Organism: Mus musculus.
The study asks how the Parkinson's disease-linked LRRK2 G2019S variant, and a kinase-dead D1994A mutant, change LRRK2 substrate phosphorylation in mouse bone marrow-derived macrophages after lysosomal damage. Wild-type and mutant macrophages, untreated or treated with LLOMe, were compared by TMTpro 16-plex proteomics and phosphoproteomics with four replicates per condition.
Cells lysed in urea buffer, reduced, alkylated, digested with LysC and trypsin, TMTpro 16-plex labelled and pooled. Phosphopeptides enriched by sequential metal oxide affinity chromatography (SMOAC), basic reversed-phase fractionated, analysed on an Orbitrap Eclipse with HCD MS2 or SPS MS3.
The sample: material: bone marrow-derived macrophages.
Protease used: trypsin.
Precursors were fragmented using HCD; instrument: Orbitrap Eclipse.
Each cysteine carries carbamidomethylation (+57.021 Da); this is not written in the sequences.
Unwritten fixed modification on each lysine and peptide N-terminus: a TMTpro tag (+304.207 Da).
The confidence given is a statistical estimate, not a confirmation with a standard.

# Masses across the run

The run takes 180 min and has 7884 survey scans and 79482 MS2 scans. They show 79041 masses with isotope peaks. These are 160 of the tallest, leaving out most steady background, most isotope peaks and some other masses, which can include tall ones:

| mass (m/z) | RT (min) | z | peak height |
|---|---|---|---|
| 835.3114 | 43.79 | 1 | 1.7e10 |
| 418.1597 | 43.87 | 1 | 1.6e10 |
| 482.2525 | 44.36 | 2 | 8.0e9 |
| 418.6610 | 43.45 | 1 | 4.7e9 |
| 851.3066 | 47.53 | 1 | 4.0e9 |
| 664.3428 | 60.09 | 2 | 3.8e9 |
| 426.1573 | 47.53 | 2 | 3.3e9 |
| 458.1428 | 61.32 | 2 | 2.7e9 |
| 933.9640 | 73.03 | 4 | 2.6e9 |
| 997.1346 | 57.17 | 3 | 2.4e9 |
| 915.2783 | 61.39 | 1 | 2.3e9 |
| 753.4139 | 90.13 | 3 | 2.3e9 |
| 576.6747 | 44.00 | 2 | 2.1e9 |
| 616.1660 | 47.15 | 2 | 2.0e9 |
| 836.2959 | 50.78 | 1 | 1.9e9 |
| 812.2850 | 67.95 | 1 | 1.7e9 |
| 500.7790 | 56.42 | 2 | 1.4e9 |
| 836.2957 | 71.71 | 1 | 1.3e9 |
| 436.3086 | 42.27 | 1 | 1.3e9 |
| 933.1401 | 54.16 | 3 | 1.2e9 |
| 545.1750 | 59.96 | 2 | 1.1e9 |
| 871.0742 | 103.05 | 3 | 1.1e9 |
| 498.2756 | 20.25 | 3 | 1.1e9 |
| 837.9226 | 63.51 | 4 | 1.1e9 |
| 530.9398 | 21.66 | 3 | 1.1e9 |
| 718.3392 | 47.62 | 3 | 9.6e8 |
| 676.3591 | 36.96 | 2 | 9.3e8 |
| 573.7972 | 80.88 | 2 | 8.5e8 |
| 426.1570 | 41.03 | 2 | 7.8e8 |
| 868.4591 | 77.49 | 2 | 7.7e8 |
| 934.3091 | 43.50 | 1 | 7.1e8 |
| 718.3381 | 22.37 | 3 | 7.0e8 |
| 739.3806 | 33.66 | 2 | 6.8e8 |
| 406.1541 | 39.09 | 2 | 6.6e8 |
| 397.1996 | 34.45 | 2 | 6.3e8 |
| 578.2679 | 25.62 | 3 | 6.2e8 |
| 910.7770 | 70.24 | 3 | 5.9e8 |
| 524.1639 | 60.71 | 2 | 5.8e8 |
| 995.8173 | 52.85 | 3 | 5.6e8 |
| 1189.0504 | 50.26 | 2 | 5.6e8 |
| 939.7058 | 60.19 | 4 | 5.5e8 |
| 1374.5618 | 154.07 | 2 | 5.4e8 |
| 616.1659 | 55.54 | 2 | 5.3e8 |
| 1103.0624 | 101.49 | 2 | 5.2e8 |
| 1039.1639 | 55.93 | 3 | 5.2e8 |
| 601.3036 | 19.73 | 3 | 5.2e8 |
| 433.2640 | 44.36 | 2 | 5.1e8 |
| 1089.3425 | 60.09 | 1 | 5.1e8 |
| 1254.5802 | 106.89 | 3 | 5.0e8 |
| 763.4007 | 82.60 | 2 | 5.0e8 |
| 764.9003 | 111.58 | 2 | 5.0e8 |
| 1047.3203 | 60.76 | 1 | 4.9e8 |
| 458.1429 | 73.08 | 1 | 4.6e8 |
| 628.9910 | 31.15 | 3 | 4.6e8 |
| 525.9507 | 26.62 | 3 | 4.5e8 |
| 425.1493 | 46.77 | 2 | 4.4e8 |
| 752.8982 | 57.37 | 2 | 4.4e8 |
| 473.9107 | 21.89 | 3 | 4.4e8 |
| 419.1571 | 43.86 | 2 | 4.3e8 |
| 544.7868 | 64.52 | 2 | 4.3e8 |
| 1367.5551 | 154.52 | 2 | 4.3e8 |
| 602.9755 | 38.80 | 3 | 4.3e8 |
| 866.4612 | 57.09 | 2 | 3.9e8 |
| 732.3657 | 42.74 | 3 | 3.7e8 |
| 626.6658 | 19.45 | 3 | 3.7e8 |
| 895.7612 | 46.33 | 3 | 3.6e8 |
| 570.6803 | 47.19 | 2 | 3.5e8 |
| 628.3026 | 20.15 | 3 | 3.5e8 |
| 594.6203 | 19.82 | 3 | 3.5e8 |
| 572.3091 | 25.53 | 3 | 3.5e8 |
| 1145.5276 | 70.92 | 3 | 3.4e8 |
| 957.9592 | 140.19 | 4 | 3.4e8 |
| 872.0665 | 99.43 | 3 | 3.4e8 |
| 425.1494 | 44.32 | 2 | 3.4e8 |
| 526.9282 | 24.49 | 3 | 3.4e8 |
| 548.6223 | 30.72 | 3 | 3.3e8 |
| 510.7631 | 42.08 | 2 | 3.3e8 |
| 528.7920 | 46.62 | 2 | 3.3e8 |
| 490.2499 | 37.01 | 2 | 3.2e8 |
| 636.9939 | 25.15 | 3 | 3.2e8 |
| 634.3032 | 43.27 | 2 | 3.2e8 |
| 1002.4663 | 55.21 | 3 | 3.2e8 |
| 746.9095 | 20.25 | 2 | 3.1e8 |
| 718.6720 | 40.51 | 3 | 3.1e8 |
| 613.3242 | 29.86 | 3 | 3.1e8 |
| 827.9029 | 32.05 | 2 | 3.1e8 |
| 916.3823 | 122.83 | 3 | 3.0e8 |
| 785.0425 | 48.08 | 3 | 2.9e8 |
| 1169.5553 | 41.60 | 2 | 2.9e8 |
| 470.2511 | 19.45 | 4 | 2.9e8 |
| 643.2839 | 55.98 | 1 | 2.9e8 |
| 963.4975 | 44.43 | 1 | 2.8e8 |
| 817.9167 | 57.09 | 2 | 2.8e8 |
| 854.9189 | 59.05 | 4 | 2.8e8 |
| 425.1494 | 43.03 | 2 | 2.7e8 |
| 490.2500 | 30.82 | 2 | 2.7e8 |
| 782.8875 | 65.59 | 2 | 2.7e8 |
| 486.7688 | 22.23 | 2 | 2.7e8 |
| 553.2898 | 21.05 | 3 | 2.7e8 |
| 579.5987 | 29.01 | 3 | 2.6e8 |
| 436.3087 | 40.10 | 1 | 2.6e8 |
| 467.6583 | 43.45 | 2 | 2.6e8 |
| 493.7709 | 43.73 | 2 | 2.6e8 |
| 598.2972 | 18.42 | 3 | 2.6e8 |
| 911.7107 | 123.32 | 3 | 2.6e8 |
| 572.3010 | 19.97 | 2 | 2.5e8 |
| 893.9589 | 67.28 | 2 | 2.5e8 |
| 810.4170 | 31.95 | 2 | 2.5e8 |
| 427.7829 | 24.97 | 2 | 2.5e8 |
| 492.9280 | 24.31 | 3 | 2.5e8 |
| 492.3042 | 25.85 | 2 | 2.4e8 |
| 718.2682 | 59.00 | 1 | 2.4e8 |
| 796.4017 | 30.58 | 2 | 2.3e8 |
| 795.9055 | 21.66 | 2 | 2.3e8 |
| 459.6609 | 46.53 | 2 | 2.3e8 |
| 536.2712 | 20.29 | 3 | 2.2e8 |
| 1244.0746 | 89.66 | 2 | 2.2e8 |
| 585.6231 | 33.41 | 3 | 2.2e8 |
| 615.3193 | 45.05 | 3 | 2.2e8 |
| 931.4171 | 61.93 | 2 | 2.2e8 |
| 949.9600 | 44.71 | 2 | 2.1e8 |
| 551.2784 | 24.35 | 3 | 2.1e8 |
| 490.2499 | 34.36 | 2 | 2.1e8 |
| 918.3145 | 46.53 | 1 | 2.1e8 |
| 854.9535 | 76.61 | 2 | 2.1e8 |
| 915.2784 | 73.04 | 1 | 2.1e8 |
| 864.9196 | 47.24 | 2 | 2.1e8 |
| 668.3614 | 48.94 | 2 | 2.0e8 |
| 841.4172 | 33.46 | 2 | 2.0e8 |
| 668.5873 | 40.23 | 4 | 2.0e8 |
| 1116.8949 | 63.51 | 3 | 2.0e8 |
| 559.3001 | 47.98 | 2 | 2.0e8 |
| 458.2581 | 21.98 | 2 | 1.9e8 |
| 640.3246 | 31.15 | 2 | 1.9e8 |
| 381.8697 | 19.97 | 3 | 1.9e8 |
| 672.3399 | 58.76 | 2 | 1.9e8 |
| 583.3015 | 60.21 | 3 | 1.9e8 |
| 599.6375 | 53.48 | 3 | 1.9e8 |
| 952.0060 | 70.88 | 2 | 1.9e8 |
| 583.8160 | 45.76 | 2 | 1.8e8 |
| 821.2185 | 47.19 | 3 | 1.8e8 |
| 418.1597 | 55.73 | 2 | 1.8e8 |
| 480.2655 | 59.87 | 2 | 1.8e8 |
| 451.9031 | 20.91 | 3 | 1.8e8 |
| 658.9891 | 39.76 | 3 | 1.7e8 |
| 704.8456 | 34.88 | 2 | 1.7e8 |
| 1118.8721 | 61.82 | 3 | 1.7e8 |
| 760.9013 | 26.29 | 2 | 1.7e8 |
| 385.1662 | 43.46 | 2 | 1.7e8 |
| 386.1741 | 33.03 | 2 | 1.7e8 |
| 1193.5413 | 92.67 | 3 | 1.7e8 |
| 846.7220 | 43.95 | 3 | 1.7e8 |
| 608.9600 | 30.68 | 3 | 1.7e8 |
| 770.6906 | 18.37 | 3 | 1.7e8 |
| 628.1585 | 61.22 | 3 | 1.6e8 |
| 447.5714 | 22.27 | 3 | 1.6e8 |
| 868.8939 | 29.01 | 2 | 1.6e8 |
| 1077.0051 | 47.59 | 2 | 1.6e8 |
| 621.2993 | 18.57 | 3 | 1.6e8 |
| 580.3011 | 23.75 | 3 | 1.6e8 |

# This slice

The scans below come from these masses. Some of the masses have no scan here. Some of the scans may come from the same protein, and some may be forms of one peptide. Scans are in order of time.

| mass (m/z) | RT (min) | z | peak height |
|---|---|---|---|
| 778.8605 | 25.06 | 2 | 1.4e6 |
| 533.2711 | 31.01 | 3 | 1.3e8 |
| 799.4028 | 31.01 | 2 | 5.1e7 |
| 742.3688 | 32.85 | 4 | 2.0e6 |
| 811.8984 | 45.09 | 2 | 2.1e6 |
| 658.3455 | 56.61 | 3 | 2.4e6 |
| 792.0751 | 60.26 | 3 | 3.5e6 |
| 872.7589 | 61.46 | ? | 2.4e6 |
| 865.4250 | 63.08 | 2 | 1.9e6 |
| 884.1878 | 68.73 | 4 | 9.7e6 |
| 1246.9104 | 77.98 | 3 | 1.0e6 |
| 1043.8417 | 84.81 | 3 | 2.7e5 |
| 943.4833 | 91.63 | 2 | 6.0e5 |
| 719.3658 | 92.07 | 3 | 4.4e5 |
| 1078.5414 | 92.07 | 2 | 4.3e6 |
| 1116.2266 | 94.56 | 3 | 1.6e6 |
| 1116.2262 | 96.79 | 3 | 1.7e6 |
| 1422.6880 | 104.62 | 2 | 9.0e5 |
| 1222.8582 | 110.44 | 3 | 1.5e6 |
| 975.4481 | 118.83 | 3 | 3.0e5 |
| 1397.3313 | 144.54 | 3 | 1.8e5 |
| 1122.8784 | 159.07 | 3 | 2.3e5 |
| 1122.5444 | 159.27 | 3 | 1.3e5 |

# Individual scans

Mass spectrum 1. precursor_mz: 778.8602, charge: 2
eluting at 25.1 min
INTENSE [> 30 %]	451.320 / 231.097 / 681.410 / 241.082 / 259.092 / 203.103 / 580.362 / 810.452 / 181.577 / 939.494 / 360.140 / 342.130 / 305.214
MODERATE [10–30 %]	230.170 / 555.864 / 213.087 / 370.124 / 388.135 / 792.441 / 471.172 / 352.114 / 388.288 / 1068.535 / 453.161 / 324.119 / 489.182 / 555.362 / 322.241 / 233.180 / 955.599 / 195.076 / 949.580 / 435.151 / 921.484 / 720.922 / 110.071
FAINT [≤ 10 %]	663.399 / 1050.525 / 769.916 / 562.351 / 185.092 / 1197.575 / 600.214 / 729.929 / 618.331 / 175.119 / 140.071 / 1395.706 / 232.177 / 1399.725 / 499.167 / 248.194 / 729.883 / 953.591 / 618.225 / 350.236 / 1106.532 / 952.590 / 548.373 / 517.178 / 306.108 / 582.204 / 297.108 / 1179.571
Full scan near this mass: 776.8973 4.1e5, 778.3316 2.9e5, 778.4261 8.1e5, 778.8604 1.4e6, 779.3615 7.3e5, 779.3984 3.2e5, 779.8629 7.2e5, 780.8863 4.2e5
Best hit: FVMQEEFS[Phospho]R (long shot)
Identified fragments: y1 (175.12), y3 (489.18), y4 (618.23), b4 (810.45), b5 (939.49), b6 (1068.54), y3-H2O (471.17), y4-H2O (600.21), b4-H2O (792.44), b5-H2O (921.48), b6-H2O (1050.53), intact tag (305.21)

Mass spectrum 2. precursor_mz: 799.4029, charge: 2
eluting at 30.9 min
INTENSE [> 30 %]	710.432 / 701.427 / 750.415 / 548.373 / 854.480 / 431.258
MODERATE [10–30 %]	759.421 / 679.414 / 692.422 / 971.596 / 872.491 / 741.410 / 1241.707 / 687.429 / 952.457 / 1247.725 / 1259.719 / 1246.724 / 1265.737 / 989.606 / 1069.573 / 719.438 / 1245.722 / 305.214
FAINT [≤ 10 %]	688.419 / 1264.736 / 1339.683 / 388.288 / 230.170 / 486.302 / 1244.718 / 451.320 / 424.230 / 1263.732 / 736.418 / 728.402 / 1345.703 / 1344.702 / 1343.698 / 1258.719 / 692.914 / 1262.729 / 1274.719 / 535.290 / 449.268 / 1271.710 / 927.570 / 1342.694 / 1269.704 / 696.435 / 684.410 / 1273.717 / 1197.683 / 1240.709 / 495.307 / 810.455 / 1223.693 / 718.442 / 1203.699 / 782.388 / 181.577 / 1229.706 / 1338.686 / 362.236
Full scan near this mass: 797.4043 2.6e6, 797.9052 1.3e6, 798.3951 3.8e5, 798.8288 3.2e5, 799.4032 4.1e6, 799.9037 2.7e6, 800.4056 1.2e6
Best hit: GS[Phospho]PRTS[Phospho]PK (very likely)
Identified fragments: y1 (451.32), y2 (548.37), y6 (1069.57), y6^2 (535.29), b1 (362.24), b4 (782.39), y4-H3PO4 (718.44), y6-H3PO4 (971.60), y6-H3PO4^2 (486.30), b2-H3PO4 (431.26), b4-H3PO4 (684.41), b6-H3PO4 (952.46), precursor-H3PO4^2 (750.42), intact tag (305.21)

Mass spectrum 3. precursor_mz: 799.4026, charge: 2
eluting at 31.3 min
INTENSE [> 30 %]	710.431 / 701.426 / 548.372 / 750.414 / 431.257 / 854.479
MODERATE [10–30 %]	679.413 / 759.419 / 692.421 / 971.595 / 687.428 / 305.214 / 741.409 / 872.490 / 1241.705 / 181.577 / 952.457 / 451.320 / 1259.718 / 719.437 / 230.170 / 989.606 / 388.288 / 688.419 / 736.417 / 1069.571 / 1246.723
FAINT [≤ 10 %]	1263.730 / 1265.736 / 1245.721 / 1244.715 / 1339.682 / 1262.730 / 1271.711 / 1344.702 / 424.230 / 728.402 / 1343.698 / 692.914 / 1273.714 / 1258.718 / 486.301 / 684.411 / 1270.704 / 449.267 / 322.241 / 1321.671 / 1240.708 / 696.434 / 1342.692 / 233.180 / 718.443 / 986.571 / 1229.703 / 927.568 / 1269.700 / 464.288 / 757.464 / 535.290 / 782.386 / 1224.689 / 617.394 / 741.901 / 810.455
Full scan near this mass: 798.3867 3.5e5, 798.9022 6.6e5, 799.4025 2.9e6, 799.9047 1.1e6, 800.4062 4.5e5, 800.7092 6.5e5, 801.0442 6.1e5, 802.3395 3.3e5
The same precursor as scan 2 and at about the same time. The peaks in common include scan 2's b4, y1, y2, y6 and y6^2.
Best hit: GS[Phospho]PRTS[Phospho]PK (very likely)
Identified fragments: y1 (451.32), y2 (548.37), y6 (1069.57), y6^2 (535.29), b4 (782.39), y3-H3PO4 (617.39), y4-H3PO4 (718.44), y6-H3PO4 (971.60), y6-H3PO4^2 (486.30), b2-H3PO4 (431.26), b4-H3PO4 (684.41), b6-H3PO4 (952.46), precursor-H3PO4^2 (750.41), intact tag (305.21)

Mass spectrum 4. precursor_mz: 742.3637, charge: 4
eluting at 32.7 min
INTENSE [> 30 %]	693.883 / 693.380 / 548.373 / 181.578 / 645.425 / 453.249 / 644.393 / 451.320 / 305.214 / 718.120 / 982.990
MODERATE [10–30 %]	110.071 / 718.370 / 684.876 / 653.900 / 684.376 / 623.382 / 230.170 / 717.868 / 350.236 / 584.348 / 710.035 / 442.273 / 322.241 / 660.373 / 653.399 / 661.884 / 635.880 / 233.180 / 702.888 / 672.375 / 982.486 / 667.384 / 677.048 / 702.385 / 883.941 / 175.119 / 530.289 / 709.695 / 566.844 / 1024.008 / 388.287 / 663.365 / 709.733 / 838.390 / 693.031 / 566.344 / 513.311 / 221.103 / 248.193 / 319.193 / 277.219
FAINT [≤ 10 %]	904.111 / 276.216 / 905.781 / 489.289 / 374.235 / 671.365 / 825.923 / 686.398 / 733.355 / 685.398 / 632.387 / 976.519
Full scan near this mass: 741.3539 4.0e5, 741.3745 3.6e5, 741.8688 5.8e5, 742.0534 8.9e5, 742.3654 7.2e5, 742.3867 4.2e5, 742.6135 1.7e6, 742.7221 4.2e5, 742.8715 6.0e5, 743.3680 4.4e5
Best hit: HAATHT[Phospho]PTDCTEEVREAQPK (near certain)
Identified fragments: y1 (451.32), y2 (548.37), y4^2 (374.24), y7^2 (566.34), y11^2 (825.92), y14^2 (982.49), b1 (442.27), b2 (513.31), b3 (584.35), b4 (685.40), y15-H3PO4^2 (1024.01), b4-H2O (667.38), b6-H3PO4^2 (453.25), precursor-H3PO4^4 (717.87), imm(H) (110.07), intact tag (305.21), y7^2 13C (566.84), precursor-H3PO4^4 13C (718.12), precursor-H3PO4^4 13C2 (718.37), y14^2 13C (982.99)

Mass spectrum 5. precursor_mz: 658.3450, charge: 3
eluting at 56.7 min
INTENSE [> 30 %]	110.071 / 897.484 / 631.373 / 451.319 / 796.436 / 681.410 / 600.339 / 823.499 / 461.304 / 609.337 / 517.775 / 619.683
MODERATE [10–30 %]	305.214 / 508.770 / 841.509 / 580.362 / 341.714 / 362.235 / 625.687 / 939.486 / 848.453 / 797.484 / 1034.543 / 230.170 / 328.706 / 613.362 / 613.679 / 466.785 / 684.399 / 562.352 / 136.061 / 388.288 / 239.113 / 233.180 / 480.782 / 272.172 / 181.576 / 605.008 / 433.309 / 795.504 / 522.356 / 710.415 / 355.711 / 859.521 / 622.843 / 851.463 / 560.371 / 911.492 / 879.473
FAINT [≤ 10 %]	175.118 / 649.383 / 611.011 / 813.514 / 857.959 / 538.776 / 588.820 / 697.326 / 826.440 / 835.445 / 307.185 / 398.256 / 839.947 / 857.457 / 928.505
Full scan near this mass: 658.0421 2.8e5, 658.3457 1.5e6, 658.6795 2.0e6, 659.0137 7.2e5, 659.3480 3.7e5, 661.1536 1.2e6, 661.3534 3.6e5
Best hit: GVTS[Phospho]PLHTDTEK (near certain)
Identified fragments: y1 (451.32), y2 (580.36), y3 (681.41), y4 (796.44), y5 (897.48), y6 (1034.54), y6^2 (517.78), y8^2 (622.84), b1 (362.24), b2 (461.30), b3 (562.35), b6 (939.49), b7^2 (538.78), y5-H2O (879.47), y6-H2O^2 (508.77), b4-H3PO4 (631.37), b6-H3PO4 (841.51), a2 (433.31), a6 (911.49), precursor-H3PO4^3 (625.69), int. HT (239.11), imm(H) (110.07), intact tag (305.21)

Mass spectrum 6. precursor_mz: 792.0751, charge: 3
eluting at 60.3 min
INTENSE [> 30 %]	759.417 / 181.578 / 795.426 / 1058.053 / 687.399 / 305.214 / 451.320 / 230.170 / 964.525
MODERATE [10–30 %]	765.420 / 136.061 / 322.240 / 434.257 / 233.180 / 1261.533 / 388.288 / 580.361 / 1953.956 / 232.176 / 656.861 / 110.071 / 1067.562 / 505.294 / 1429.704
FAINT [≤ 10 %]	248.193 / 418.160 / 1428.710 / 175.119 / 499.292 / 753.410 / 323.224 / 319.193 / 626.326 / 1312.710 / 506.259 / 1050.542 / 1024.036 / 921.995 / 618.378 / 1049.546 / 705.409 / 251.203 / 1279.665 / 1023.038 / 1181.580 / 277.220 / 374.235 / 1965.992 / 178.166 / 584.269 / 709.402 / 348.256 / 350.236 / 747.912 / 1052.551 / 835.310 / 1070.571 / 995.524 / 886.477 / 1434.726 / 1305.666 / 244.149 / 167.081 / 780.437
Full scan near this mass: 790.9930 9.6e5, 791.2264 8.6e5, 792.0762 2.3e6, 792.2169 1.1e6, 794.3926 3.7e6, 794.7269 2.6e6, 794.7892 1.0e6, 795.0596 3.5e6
Best hit: EAIS[Phospho]PGRSVEPSAEEK (near certain)
Identified fragments: y1 (451.32), y2 (580.36), y3 (709.40), y4 (780.44), y6 (964.53), y9 (1279.67), y12^2 (795.43), b1 (434.26), b2 (505.29), b3 (618.38), y14-H3PO4^2 (886.48), y15-H3PO4^2 (922.00), b4-H3PO4 (687.40), b7-H3PO4^2 (499.29), b10-H3PO4 (1312.71), b10-H3PO4^2 (656.86), precursor-H3PO4^3 (759.42), int. PGRSVE (626.33), intact tag (305.21)

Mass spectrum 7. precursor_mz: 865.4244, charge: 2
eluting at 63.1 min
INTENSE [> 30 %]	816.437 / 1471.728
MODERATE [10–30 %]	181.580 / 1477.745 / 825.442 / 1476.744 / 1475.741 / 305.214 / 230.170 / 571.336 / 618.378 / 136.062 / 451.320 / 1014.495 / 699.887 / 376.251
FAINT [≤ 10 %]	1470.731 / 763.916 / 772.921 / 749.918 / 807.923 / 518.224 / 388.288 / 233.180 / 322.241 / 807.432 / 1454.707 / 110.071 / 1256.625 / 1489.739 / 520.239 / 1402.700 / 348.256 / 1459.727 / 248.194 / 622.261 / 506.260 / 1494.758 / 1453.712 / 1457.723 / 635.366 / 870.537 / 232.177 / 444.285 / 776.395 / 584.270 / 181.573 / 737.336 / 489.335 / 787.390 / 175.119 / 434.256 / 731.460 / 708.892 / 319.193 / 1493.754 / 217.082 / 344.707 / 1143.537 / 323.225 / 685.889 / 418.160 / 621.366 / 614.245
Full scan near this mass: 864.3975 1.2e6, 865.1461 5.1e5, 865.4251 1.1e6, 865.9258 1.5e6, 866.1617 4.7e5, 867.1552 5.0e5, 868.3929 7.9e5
Best hit: ALELRGQS[Phospho]QEQS (near certain)
Identified fragments: b1 (376.25), b2 (489.34), b3 (618.38), b4 (731.46), y2-NH3 (217.08), y9-H3PO4 (1014.50), y10-H3PO4 (1143.54), y11-H3PO4 (1256.63), b5-NH3 (870.54), b8-H3PO4^2 (571.34), b9-H3PO4^2 (635.37), b10-H3PO4^2 (699.89), b11-H3PO4^2 (763.92), a1 (348.26), precursor-H3PO4^2 (816.44), intact tag (305.21)

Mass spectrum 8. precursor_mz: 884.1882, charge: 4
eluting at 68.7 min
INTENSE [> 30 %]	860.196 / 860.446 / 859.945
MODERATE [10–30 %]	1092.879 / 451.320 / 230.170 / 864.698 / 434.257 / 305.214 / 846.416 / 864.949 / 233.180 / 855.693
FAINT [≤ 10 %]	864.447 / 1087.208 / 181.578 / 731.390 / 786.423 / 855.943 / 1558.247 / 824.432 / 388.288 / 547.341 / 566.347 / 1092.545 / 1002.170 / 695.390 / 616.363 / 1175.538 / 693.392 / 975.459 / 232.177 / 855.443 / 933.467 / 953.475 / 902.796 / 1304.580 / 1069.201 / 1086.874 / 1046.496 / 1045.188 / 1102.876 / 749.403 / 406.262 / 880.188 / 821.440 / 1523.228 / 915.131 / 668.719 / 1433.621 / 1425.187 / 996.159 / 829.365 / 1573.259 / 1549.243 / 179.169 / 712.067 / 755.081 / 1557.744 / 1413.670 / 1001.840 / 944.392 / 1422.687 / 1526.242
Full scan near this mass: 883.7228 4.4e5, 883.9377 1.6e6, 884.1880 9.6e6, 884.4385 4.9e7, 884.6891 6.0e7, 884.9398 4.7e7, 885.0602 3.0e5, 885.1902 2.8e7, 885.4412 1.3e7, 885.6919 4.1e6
Best hit: none found

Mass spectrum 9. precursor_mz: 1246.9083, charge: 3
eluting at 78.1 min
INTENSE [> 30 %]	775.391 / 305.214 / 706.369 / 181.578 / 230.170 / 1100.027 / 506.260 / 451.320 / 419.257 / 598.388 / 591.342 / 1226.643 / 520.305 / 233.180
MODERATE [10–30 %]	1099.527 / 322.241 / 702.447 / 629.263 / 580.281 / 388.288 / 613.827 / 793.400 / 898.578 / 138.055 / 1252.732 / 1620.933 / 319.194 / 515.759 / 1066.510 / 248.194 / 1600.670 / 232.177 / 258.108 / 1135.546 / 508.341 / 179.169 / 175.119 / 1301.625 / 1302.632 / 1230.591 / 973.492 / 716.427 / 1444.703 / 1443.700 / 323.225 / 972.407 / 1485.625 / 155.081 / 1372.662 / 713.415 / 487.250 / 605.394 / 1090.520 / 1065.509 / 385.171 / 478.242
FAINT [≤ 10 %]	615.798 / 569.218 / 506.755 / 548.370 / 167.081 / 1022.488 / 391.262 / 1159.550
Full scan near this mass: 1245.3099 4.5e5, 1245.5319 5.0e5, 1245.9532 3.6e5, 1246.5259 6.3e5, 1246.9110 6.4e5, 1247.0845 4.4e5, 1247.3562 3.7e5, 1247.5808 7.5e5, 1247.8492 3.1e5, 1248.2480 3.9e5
Best hit: NTADSPT[Phospho]GEAAAAPGPSSSACLDAGRNDDFK (likely); NTADS[Phospho]PTGEAAAAPGPSSSACLDAGRNDDFK (long shot)
The peaks do not settle the modification site.
Identified fragments (top candidate): y1 (451.32), y2 (598.39), y3 (713.42), y8 (1226.64), y8^2 (613.83), y16^2 (1022.49), y18^2 (1099.53), b1 (419.26), b2 (520.31), b3 (591.34), b4 (706.37), b5 (793.40), y18-H2O^2 (1090.52), b5-H2O (775.39), b7-H3PO4 (973.49), b9-H3PO4 (1159.55), b10-H3PO4 (1230.59), b11-H3PO4 (1301.63), b12-H3PO4 (1372.66), b13-H3PO4 (1443.70), a1 (391.26), int. PG (155.08), int. GEA (258.11), intact tag (305.21), y18^2 13C (1100.03), b11-H3PO4 13C (1302.63), b13-H3PO4 13C (1444.70)

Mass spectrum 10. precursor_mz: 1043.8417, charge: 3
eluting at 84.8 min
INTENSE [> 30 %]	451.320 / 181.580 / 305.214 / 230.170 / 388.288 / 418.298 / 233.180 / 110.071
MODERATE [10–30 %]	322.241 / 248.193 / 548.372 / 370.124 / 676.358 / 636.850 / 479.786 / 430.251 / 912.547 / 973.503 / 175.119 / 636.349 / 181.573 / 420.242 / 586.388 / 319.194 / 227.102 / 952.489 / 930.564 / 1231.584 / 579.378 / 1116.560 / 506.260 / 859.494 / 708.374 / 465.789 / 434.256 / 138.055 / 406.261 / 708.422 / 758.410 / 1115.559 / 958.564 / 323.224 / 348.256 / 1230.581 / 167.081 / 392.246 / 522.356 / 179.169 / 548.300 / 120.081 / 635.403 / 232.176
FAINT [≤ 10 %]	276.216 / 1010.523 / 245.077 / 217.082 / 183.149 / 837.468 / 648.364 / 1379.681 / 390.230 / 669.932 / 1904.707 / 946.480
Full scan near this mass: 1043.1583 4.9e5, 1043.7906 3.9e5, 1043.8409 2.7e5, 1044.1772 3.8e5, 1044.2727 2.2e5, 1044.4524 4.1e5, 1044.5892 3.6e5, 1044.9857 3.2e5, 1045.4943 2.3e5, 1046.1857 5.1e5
Best hit: ERSLS[Phospho]VPTDSGVTSVDYDEEQK (likely); ERS[Phospho]LSVPTDSGVTSVDYDEEQK (long shot)
The peaks do not settle the modification site.
Identified fragments (top candidate): y1 (451.32), y2 (579.38), y3 (708.42), y4 (837.47), y5 (952.49), y6 (1115.56), y7 (1230.58), b1 (434.26), b5-H3PO4 (859.49), b5-H3PO4^2 (430.25), b6-H3PO4 (958.56), b6-H3PO4^2 (479.79), b9-H3PO4^2 (636.35), b11-H3PO4^2 (708.37), a1 (406.26), intact tag (305.21), b9-H3PO4^2 13C (636.85), y6 13C (1116.56), y7 13C (1231.58)

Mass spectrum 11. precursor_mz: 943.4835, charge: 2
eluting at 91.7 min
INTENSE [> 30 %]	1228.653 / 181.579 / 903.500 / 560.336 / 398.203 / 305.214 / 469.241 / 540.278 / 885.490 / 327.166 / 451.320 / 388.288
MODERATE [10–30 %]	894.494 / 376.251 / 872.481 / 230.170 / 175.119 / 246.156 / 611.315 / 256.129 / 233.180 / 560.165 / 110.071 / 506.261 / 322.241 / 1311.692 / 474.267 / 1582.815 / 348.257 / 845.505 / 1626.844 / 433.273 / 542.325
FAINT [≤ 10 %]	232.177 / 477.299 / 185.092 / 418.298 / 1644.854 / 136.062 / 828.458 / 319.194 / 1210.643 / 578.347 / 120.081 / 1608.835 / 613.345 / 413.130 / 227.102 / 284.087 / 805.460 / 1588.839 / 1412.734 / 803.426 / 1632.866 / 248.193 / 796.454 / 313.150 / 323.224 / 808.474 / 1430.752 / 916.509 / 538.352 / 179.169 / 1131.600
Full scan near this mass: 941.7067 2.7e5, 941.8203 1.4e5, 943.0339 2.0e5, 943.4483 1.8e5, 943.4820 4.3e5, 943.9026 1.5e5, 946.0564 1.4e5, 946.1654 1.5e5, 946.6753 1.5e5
Best hit: ATT[Phospho]PSQLSIEVEAR (near certain)
Identified fragments: y1 (175.12), y2 (246.16), y4 (474.27), y7 (803.43), y8 (916.51), y10 (1131.60), y11 (1228.65), b1 (376.25), b2 (477.30), y11-H2O (1210.64), y12-H3PO4 (1311.69), y13-H3PO4 (1412.73), b3-H3PO4 (560.34), b6-H3PO4 (872.48), a1 (348.26), precursor-H3PO4^2 (894.49), int. PSQ (313.15), intact tag (305.21)

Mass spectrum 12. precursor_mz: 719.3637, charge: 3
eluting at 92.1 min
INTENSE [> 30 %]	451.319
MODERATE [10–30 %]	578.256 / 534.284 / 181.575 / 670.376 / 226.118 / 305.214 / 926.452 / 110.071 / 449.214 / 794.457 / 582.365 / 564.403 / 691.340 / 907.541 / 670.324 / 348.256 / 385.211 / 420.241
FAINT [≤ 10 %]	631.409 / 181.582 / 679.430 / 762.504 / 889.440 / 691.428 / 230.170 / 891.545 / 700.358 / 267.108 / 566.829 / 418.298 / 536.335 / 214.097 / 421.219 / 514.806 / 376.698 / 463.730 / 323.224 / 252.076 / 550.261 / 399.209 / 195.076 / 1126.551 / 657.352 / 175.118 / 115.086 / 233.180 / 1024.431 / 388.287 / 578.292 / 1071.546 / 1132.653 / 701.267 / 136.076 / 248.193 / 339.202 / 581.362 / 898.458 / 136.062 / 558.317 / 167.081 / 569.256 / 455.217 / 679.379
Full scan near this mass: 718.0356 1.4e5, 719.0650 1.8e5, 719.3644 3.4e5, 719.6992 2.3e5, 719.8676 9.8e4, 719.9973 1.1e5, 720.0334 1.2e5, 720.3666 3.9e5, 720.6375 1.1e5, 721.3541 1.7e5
Best hit: DNPS[Phospho]PEPQLDDIK (near certain)
Identified fragments: y1 (451.32), y2 (564.40), y3 (679.43), y4 (794.46), y5 (907.54), y7 (1132.65), y7^2 (566.83), b1 (420.24), b2 (534.28), b6 (1024.43), y7-NH3^2 (558.32), b4-H3PO4 (700.36), b6-H3PO4 (926.45), int. PQL (339.20), int. PQLDD (569.26), intact tag (305.21)

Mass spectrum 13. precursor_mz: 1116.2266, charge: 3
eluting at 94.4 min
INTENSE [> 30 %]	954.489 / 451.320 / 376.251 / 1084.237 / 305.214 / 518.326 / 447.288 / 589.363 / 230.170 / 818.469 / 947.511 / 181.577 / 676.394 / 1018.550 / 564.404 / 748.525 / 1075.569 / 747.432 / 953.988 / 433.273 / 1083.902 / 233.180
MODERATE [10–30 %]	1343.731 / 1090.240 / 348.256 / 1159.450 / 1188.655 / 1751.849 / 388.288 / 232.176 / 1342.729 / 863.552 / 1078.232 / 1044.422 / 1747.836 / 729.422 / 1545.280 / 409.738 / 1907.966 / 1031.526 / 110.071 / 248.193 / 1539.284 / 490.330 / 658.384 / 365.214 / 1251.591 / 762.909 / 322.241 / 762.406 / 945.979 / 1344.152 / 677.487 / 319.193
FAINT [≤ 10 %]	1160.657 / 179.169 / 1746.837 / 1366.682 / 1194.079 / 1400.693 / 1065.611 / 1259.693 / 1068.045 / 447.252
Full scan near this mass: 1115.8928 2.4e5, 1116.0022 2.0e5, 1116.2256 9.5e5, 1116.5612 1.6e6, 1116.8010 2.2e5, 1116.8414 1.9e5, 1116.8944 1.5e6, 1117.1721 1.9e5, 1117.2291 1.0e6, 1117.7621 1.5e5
Best hit: AAAASAAEAGIAT[Phospho]PGTEGERDSDDALLK (near certain)
Identified fragments: y1 (451.32), y2 (564.40), y3 (677.49), y4 (748.53), y5 (863.55), y7 (1065.61), y15^2 (953.99), b1 (376.25), b2 (447.29), b3 (518.33), b4 (589.36), b5 (676.39), b6 (747.43), b7 (818.47), b8 (947.51), b9 (1018.55), b10 (1075.57), b11 (1188.66), b12 (1259.69), b5-H2O (658.38), b6-H2O (729.42), b13-H3PO4 (1342.73), a1 (348.26), a3 (490.33), a11 (1160.66), intact tag (305.21), b13-H3PO4 13C (1343.73)

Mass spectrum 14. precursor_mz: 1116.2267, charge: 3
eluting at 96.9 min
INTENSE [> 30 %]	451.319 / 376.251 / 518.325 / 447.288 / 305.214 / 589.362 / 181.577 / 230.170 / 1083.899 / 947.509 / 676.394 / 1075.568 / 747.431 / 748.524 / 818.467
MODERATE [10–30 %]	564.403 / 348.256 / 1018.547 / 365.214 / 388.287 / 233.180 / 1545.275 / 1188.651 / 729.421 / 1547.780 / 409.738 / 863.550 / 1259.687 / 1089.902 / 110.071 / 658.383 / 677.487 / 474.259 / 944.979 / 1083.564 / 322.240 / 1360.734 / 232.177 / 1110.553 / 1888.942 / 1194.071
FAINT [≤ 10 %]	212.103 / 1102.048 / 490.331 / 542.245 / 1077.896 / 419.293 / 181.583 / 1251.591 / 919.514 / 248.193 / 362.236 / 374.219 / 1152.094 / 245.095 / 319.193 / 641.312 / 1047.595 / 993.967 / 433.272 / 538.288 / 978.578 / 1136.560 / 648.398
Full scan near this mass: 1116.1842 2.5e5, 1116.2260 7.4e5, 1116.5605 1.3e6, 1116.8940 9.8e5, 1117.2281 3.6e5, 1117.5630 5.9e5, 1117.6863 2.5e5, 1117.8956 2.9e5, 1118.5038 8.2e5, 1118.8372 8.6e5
Same precursor as scan 13, but 2 min later. A modification may sit on another residue here, which would move the fragments between the two sites. Recurring here: scan 13's b10, b11, b12, y1, y2, y3, y4 and y5.
Best hit: AAAASAAEAGIATPGTEGERDS[Phospho]DDALLK (very likely); AAAASAAEAGIATPGT[Phospho]EGERDSDDALLK (long shot)
The peaks do not settle the modification site.
Identified fragments (top candidate): y1 (451.32), y2 (564.40), y3 (677.49), y4 (748.52), y5 (863.55), y6 (978.58), y15^2 (993.97), y18^2 (1136.56), b1 (376.25), b2 (447.29), b3 (518.33), b4 (589.36), b5 (676.39), b6 (747.43), b7 (818.47), b8 (947.51), b9 (1018.55), b10 (1075.57), b11 (1188.65), b12 (1259.69), b13 (1360.73), y7-H3PO4 (1047.60), y15-H3PO4 (1888.94), y15-H3PO4^2 (944.98), b5-H2O (658.38), b6-H2O (729.42), a1 (348.26), a2 (419.29), a3 (490.33), a5 (648.40), a8 (919.51), precursor-H3PO4^3 (1083.56), precursor-NH3^3 (1110.55), intact tag (305.21), precursor-H3PO4^3 13C (1083.90)

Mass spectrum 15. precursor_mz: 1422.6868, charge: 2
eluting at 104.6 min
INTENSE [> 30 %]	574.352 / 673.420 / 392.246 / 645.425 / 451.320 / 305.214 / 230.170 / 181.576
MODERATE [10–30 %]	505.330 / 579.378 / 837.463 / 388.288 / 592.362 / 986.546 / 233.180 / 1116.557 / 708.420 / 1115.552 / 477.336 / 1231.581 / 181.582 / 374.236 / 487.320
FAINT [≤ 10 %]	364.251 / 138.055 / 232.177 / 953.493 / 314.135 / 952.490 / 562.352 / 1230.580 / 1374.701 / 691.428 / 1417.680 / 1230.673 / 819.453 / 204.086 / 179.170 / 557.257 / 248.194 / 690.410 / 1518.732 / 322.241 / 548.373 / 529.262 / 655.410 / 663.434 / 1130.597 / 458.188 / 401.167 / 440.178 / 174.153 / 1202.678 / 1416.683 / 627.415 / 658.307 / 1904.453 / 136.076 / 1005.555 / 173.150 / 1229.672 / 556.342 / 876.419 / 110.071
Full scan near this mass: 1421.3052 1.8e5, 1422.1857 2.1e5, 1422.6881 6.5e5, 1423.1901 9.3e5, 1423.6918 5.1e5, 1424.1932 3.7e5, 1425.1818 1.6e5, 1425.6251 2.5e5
Best hit: SLSVPT[Phospho]DSGVTSVDYDEEQK (likely); SLSVPTDS[Phospho]GVTSVDYDEEQK (long shot)
The peaks do not settle the modification site.
Identified fragments (top candidate): y1 (451.32), y2 (579.38), y3 (708.42), y4 (837.46), y5 (952.49), y6 (1115.55), y7 (1230.58), y9 (1416.68), b1 (392.25), b2 (505.33), b3 (592.36), b4 (691.43), y2-NH3 (562.35), y3-H2O (690.41), y4-H2O (819.45), b2-H2O (487.32), b3-H2O (574.35), b4-H2O (673.42), b7-H3PO4 (986.55), b9-H3PO4 (1130.60), b10-H3PO4 (1229.67), a1 (364.25), a2 (477.34), a4 (663.43), imm(Y) (136.08), intact tag (305.21), y5 13C (953.49), y6 13C (1116.56), y7 13C (1231.58)

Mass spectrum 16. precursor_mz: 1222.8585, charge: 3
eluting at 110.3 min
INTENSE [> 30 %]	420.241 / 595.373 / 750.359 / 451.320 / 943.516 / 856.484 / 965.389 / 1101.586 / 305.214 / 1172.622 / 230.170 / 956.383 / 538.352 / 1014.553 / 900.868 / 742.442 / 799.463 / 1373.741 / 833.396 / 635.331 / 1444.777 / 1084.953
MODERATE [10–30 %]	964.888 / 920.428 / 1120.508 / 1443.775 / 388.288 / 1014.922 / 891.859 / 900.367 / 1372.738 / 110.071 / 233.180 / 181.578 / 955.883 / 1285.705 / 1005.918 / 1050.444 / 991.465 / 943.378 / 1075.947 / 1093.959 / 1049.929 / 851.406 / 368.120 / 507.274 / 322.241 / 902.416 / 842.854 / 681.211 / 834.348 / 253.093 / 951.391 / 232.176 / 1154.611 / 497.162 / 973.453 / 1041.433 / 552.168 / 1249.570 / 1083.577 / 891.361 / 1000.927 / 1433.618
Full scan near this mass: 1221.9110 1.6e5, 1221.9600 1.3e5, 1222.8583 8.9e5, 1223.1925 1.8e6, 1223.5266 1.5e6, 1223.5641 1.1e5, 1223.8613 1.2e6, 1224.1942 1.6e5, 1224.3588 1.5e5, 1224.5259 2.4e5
Best hit: DSQDTS[Phospho]AEQS[Phospho]DHDDEVASLASASGGFGSK (very likely)
Identified fragments: y1 (451.32), y2 (538.35), y3 (595.37), y4 (742.44), y5 (799.46), y6 (856.48), y7 (943.52), y8 (1014.55), y9 (1101.59), y10 (1172.62), y11 (1285.71), y12 (1372.74), y13 (1443.78), b1 (420.24), b2 (507.27), b3 (635.33), b4 (750.36), b5 (851.41), y9-H2O (1083.58), y10-H2O (1154.61), b5-H2O (833.40), b6-H3PO4 (920.43), b7-H3PO4 (991.47), b8-H3PO4 (1120.51), int. DH (253.09), int. DHD (368.12), int. HDDE (497.16), imm(H) (110.07), intact tag (305.21), y12 13C (1373.74), y13 13C (1444.78)

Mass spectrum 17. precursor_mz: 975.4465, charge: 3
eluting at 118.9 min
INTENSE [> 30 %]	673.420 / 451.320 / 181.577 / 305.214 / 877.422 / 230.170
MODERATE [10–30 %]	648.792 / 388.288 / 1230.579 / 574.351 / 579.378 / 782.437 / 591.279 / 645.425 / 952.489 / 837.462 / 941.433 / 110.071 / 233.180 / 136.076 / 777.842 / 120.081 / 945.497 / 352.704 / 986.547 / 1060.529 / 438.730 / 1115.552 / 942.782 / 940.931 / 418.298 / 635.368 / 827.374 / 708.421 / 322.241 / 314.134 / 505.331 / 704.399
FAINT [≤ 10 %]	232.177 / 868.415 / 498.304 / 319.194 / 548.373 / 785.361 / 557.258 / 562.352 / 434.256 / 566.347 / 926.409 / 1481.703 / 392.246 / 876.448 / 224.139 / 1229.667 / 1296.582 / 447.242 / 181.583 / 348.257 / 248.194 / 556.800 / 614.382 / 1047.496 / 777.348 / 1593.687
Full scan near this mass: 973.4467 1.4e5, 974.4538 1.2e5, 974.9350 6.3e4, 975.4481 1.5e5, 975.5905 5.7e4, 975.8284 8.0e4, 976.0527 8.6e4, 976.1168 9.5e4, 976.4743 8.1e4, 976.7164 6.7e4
Best hit: SLS[Phospho]VPTDSGVTS[Phospho]VDYDEEQK (toss-up); SLS[Phospho]VPTDSGVT[Phospho]SVDYDEEQK (toss-up); SLS[Phospho]VPTDS[Phospho]GVTSVDYDEEQK (long shot)
The peaks do not settle the modification site.
Identified fragments (top candidate): y1 (451.32), y2 (579.38), y3 (708.42), y4 (837.46), y5 (952.49), y6 (1115.55), y7 (1230.58), b1 (392.25), b2 (505.33), y2-NH3 (562.35), b3-H3PO4 (574.35), b4-H3PO4 (673.42), b7-H3PO4 (986.55), b10-H3PO4 (1229.67), precursor-H3PO4^3 (942.78), int. PTD (314.13), int. PTDSGV (557.26), imm(Y) (136.08), intact tag (305.21)

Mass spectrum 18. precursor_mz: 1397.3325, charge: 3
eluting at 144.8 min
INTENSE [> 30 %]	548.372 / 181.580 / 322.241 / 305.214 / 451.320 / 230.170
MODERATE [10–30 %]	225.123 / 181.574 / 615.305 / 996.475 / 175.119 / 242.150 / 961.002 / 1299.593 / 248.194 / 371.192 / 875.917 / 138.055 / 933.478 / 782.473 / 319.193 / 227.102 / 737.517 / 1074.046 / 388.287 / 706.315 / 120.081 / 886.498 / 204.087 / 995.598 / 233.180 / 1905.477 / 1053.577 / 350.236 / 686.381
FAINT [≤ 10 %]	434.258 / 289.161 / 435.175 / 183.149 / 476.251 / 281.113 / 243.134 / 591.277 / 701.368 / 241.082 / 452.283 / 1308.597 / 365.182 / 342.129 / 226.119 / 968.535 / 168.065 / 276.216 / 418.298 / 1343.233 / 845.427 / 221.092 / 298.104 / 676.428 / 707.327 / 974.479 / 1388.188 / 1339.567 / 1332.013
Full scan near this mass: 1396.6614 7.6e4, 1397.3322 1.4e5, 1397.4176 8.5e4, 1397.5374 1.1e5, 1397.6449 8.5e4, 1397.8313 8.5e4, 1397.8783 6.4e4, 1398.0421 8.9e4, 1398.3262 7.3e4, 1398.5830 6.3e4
Best hit: not identified

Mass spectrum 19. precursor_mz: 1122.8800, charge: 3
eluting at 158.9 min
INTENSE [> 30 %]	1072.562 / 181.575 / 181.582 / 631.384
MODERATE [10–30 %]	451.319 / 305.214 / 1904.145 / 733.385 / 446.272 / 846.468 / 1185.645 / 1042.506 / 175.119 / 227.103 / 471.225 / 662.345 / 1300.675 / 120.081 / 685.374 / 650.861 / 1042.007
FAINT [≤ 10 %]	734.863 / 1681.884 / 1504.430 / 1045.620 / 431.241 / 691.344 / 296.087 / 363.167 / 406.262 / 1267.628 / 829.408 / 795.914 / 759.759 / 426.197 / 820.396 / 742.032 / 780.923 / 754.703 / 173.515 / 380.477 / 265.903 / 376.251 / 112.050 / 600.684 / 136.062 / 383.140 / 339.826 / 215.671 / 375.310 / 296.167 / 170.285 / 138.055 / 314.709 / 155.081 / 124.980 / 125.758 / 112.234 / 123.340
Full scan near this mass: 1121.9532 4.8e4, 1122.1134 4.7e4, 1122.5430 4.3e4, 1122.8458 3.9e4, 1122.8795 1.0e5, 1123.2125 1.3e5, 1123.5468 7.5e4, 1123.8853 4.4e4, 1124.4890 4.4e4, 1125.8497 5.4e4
Best hit: TRS[Phospho]PDVISSASTALS[Phospho]QDIPEIASEALSR at M+1 (toss-up); TRS[Phospho]PDVISSAS[Phospho]TALSQDIPEIASEALSR at M+1 (long shot); TRSPDVIS[Phospho]SASTALS[Phospho]QDIPEIASEALSR at M+1 (long shot); TRS[Phospho]PDVISSAST[Phospho]ALSQDIPEIASEALSR at M+1 (long shot)
The peaks do not settle the modification site.
Identified fragments (top candidate): y1 (175.12), y4 (446.27), y6 (662.35), y7 (733.39), y8 (846.47), y10 (1072.56), y11 (1185.65), y12 (1300.68), b1 (406.26), b5^2 (471.23), b13^2 (829.41), y16-H3PO4 (1681.88), b3-H3PO4 (631.38), b10-H3PO4^2 (650.86), b10-NH3^2 (691.34), b13-H2O^2 (820.40), b17-H3PO4^2 (1042.01), int. PE (227.10), intact tag (305.21), b17-H3PO4^2 13C (1042.51)

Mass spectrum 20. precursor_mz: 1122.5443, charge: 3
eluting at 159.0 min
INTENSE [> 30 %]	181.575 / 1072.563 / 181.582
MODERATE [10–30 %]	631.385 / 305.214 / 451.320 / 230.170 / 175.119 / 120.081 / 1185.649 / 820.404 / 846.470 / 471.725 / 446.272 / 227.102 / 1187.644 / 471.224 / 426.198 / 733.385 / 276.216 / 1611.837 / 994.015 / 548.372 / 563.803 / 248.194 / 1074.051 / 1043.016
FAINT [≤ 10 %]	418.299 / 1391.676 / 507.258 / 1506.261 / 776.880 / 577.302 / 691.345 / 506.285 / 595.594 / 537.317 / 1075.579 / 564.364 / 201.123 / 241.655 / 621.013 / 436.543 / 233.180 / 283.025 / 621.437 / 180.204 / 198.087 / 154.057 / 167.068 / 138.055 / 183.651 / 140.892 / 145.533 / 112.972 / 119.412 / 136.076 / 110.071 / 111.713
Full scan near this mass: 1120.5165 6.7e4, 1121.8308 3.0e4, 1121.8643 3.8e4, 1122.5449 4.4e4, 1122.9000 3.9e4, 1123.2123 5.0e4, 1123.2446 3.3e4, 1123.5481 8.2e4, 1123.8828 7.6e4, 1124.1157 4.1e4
Best hit: TRS[Phospho]PDVIS[Phospho]SASTALSQDIPEIASEALSR (long shot); TRS[Phospho]PDVISS[Phospho]ASTALSQDIPEIASEALSR (long shot); TRS[Phospho]PDVISSAS[Phospho]TALSQDIPEIASEALSR (long shot); TRS[Phospho]PDVISSAST[Phospho]ALSQDIPEIASEALSR (long shot)
The peaks do not settle the modification site.
Identified fragments (top candidate): y1 (175.12), y4 (446.27), y7 (733.39), y8 (846.47), y10 (1072.56), y11 (1185.65), b5^2 (471.22), b7^2 (577.30), y15-NH3 (1611.84), b3-H3PO4 (631.39), b13-H3PO4^2 (820.40), intact tag (305.21), b5^2 13C (471.73)

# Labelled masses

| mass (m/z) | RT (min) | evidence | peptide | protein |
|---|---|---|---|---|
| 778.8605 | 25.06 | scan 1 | FVMQEEFS[Phospho]R (only a guess) | Pdia3, if the peptide is right |
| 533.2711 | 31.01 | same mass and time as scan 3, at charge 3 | GS[Phospho]PRTS[Phospho]PK | Edc4 |
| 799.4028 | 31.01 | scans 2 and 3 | GS[Phospho]PRTS[Phospho]PK | Edc4 |
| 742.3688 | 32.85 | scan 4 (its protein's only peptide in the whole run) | HAATHT[Phospho]PTDCTEEVREAQPK | Znf668 (rests on one peptide) |
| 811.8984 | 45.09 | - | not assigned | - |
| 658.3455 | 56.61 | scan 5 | GVTS[Phospho]PLHTDTEK | Nhsl2 |
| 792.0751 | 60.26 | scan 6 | EAIS[Phospho]PGRSVEPSAEEK | Nhsl2 |
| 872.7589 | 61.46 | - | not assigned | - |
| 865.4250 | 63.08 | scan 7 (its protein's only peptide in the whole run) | ALELRGQS[Phospho]QEQS | Cdkn2a (rests on one peptide) |
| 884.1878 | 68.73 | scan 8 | not assigned | - |
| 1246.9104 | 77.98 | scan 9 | NTADSPT[Phospho]GEAAAAPGPSSSACLDAGRNDDFK (site uncertain) | Nhsl2 |
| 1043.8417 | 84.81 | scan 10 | ERSLS[Phospho]VPTDSGVTSVDYDEEQK (site uncertain) | Nhsl2 |
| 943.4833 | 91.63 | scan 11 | ATT[Phospho]PSQLSIEVEAR | Nhsl2 |
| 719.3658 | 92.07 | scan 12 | DNPS[Phospho]PEPQLDDIK | Eaf1 |
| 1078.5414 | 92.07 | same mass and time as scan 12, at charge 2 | DNPS[Phospho]PEPQLDDIK | Eaf1 |
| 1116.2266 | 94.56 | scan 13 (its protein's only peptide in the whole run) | AAAASAAEAGIAT[Phospho]PGTEGERDSDDALLK | Psmd4 (or a close relative) (rests on one peptide) |
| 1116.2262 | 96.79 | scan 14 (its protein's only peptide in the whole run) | AAAASAAEAGIATPGTEGERDS[Phospho]DDALLK (site uncertain) | Psmd4 (or a close relative) (rests on one peptide) |
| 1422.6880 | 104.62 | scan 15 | SLSVPT[Phospho]DSGVTSVDYDEEQK (site uncertain) | Nhsl2 |
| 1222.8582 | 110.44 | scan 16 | DSQDTS[Phospho]AEQS[Phospho]DHDDEVASLASASGGFGSK | Edc4 |
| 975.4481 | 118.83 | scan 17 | SLS[Phospho]VPTDSGVTS[Phospho]VDYDEEQK (site uncertain) | Nhsl2 |
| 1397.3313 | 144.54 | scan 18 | not assigned | - |
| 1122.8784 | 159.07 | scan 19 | TRS[Phospho]PDVISSASTALS[Phospho]QDIPEIASEALSR at M+1 (site uncertain) | Edc4 |
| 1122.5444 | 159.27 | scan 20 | TRS[Phospho]PDVIS[Phospho]SASTALSQDIPEIASEALSR (only a guess) | Edc4, if the peptide is right |

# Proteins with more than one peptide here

- Scans 2, 3, 16 and 19: 3 peptides of Enhancer of mRNA-decapping protein 4 (Edc4, Q3UJB9). These scans cover residues 731-758, 875-903 and 918-925 of its 1406 residues. Scan 20 may belong here too.
- Scans 5, 6, 9, 10, 11, 15 and 17: 6 peptides of NHS-like protein 2 (Nhsl2, B1AXH1). These scans cover residues 495-516, 683-696, 1052-1079 and 1141-1171 of its 1219 residues.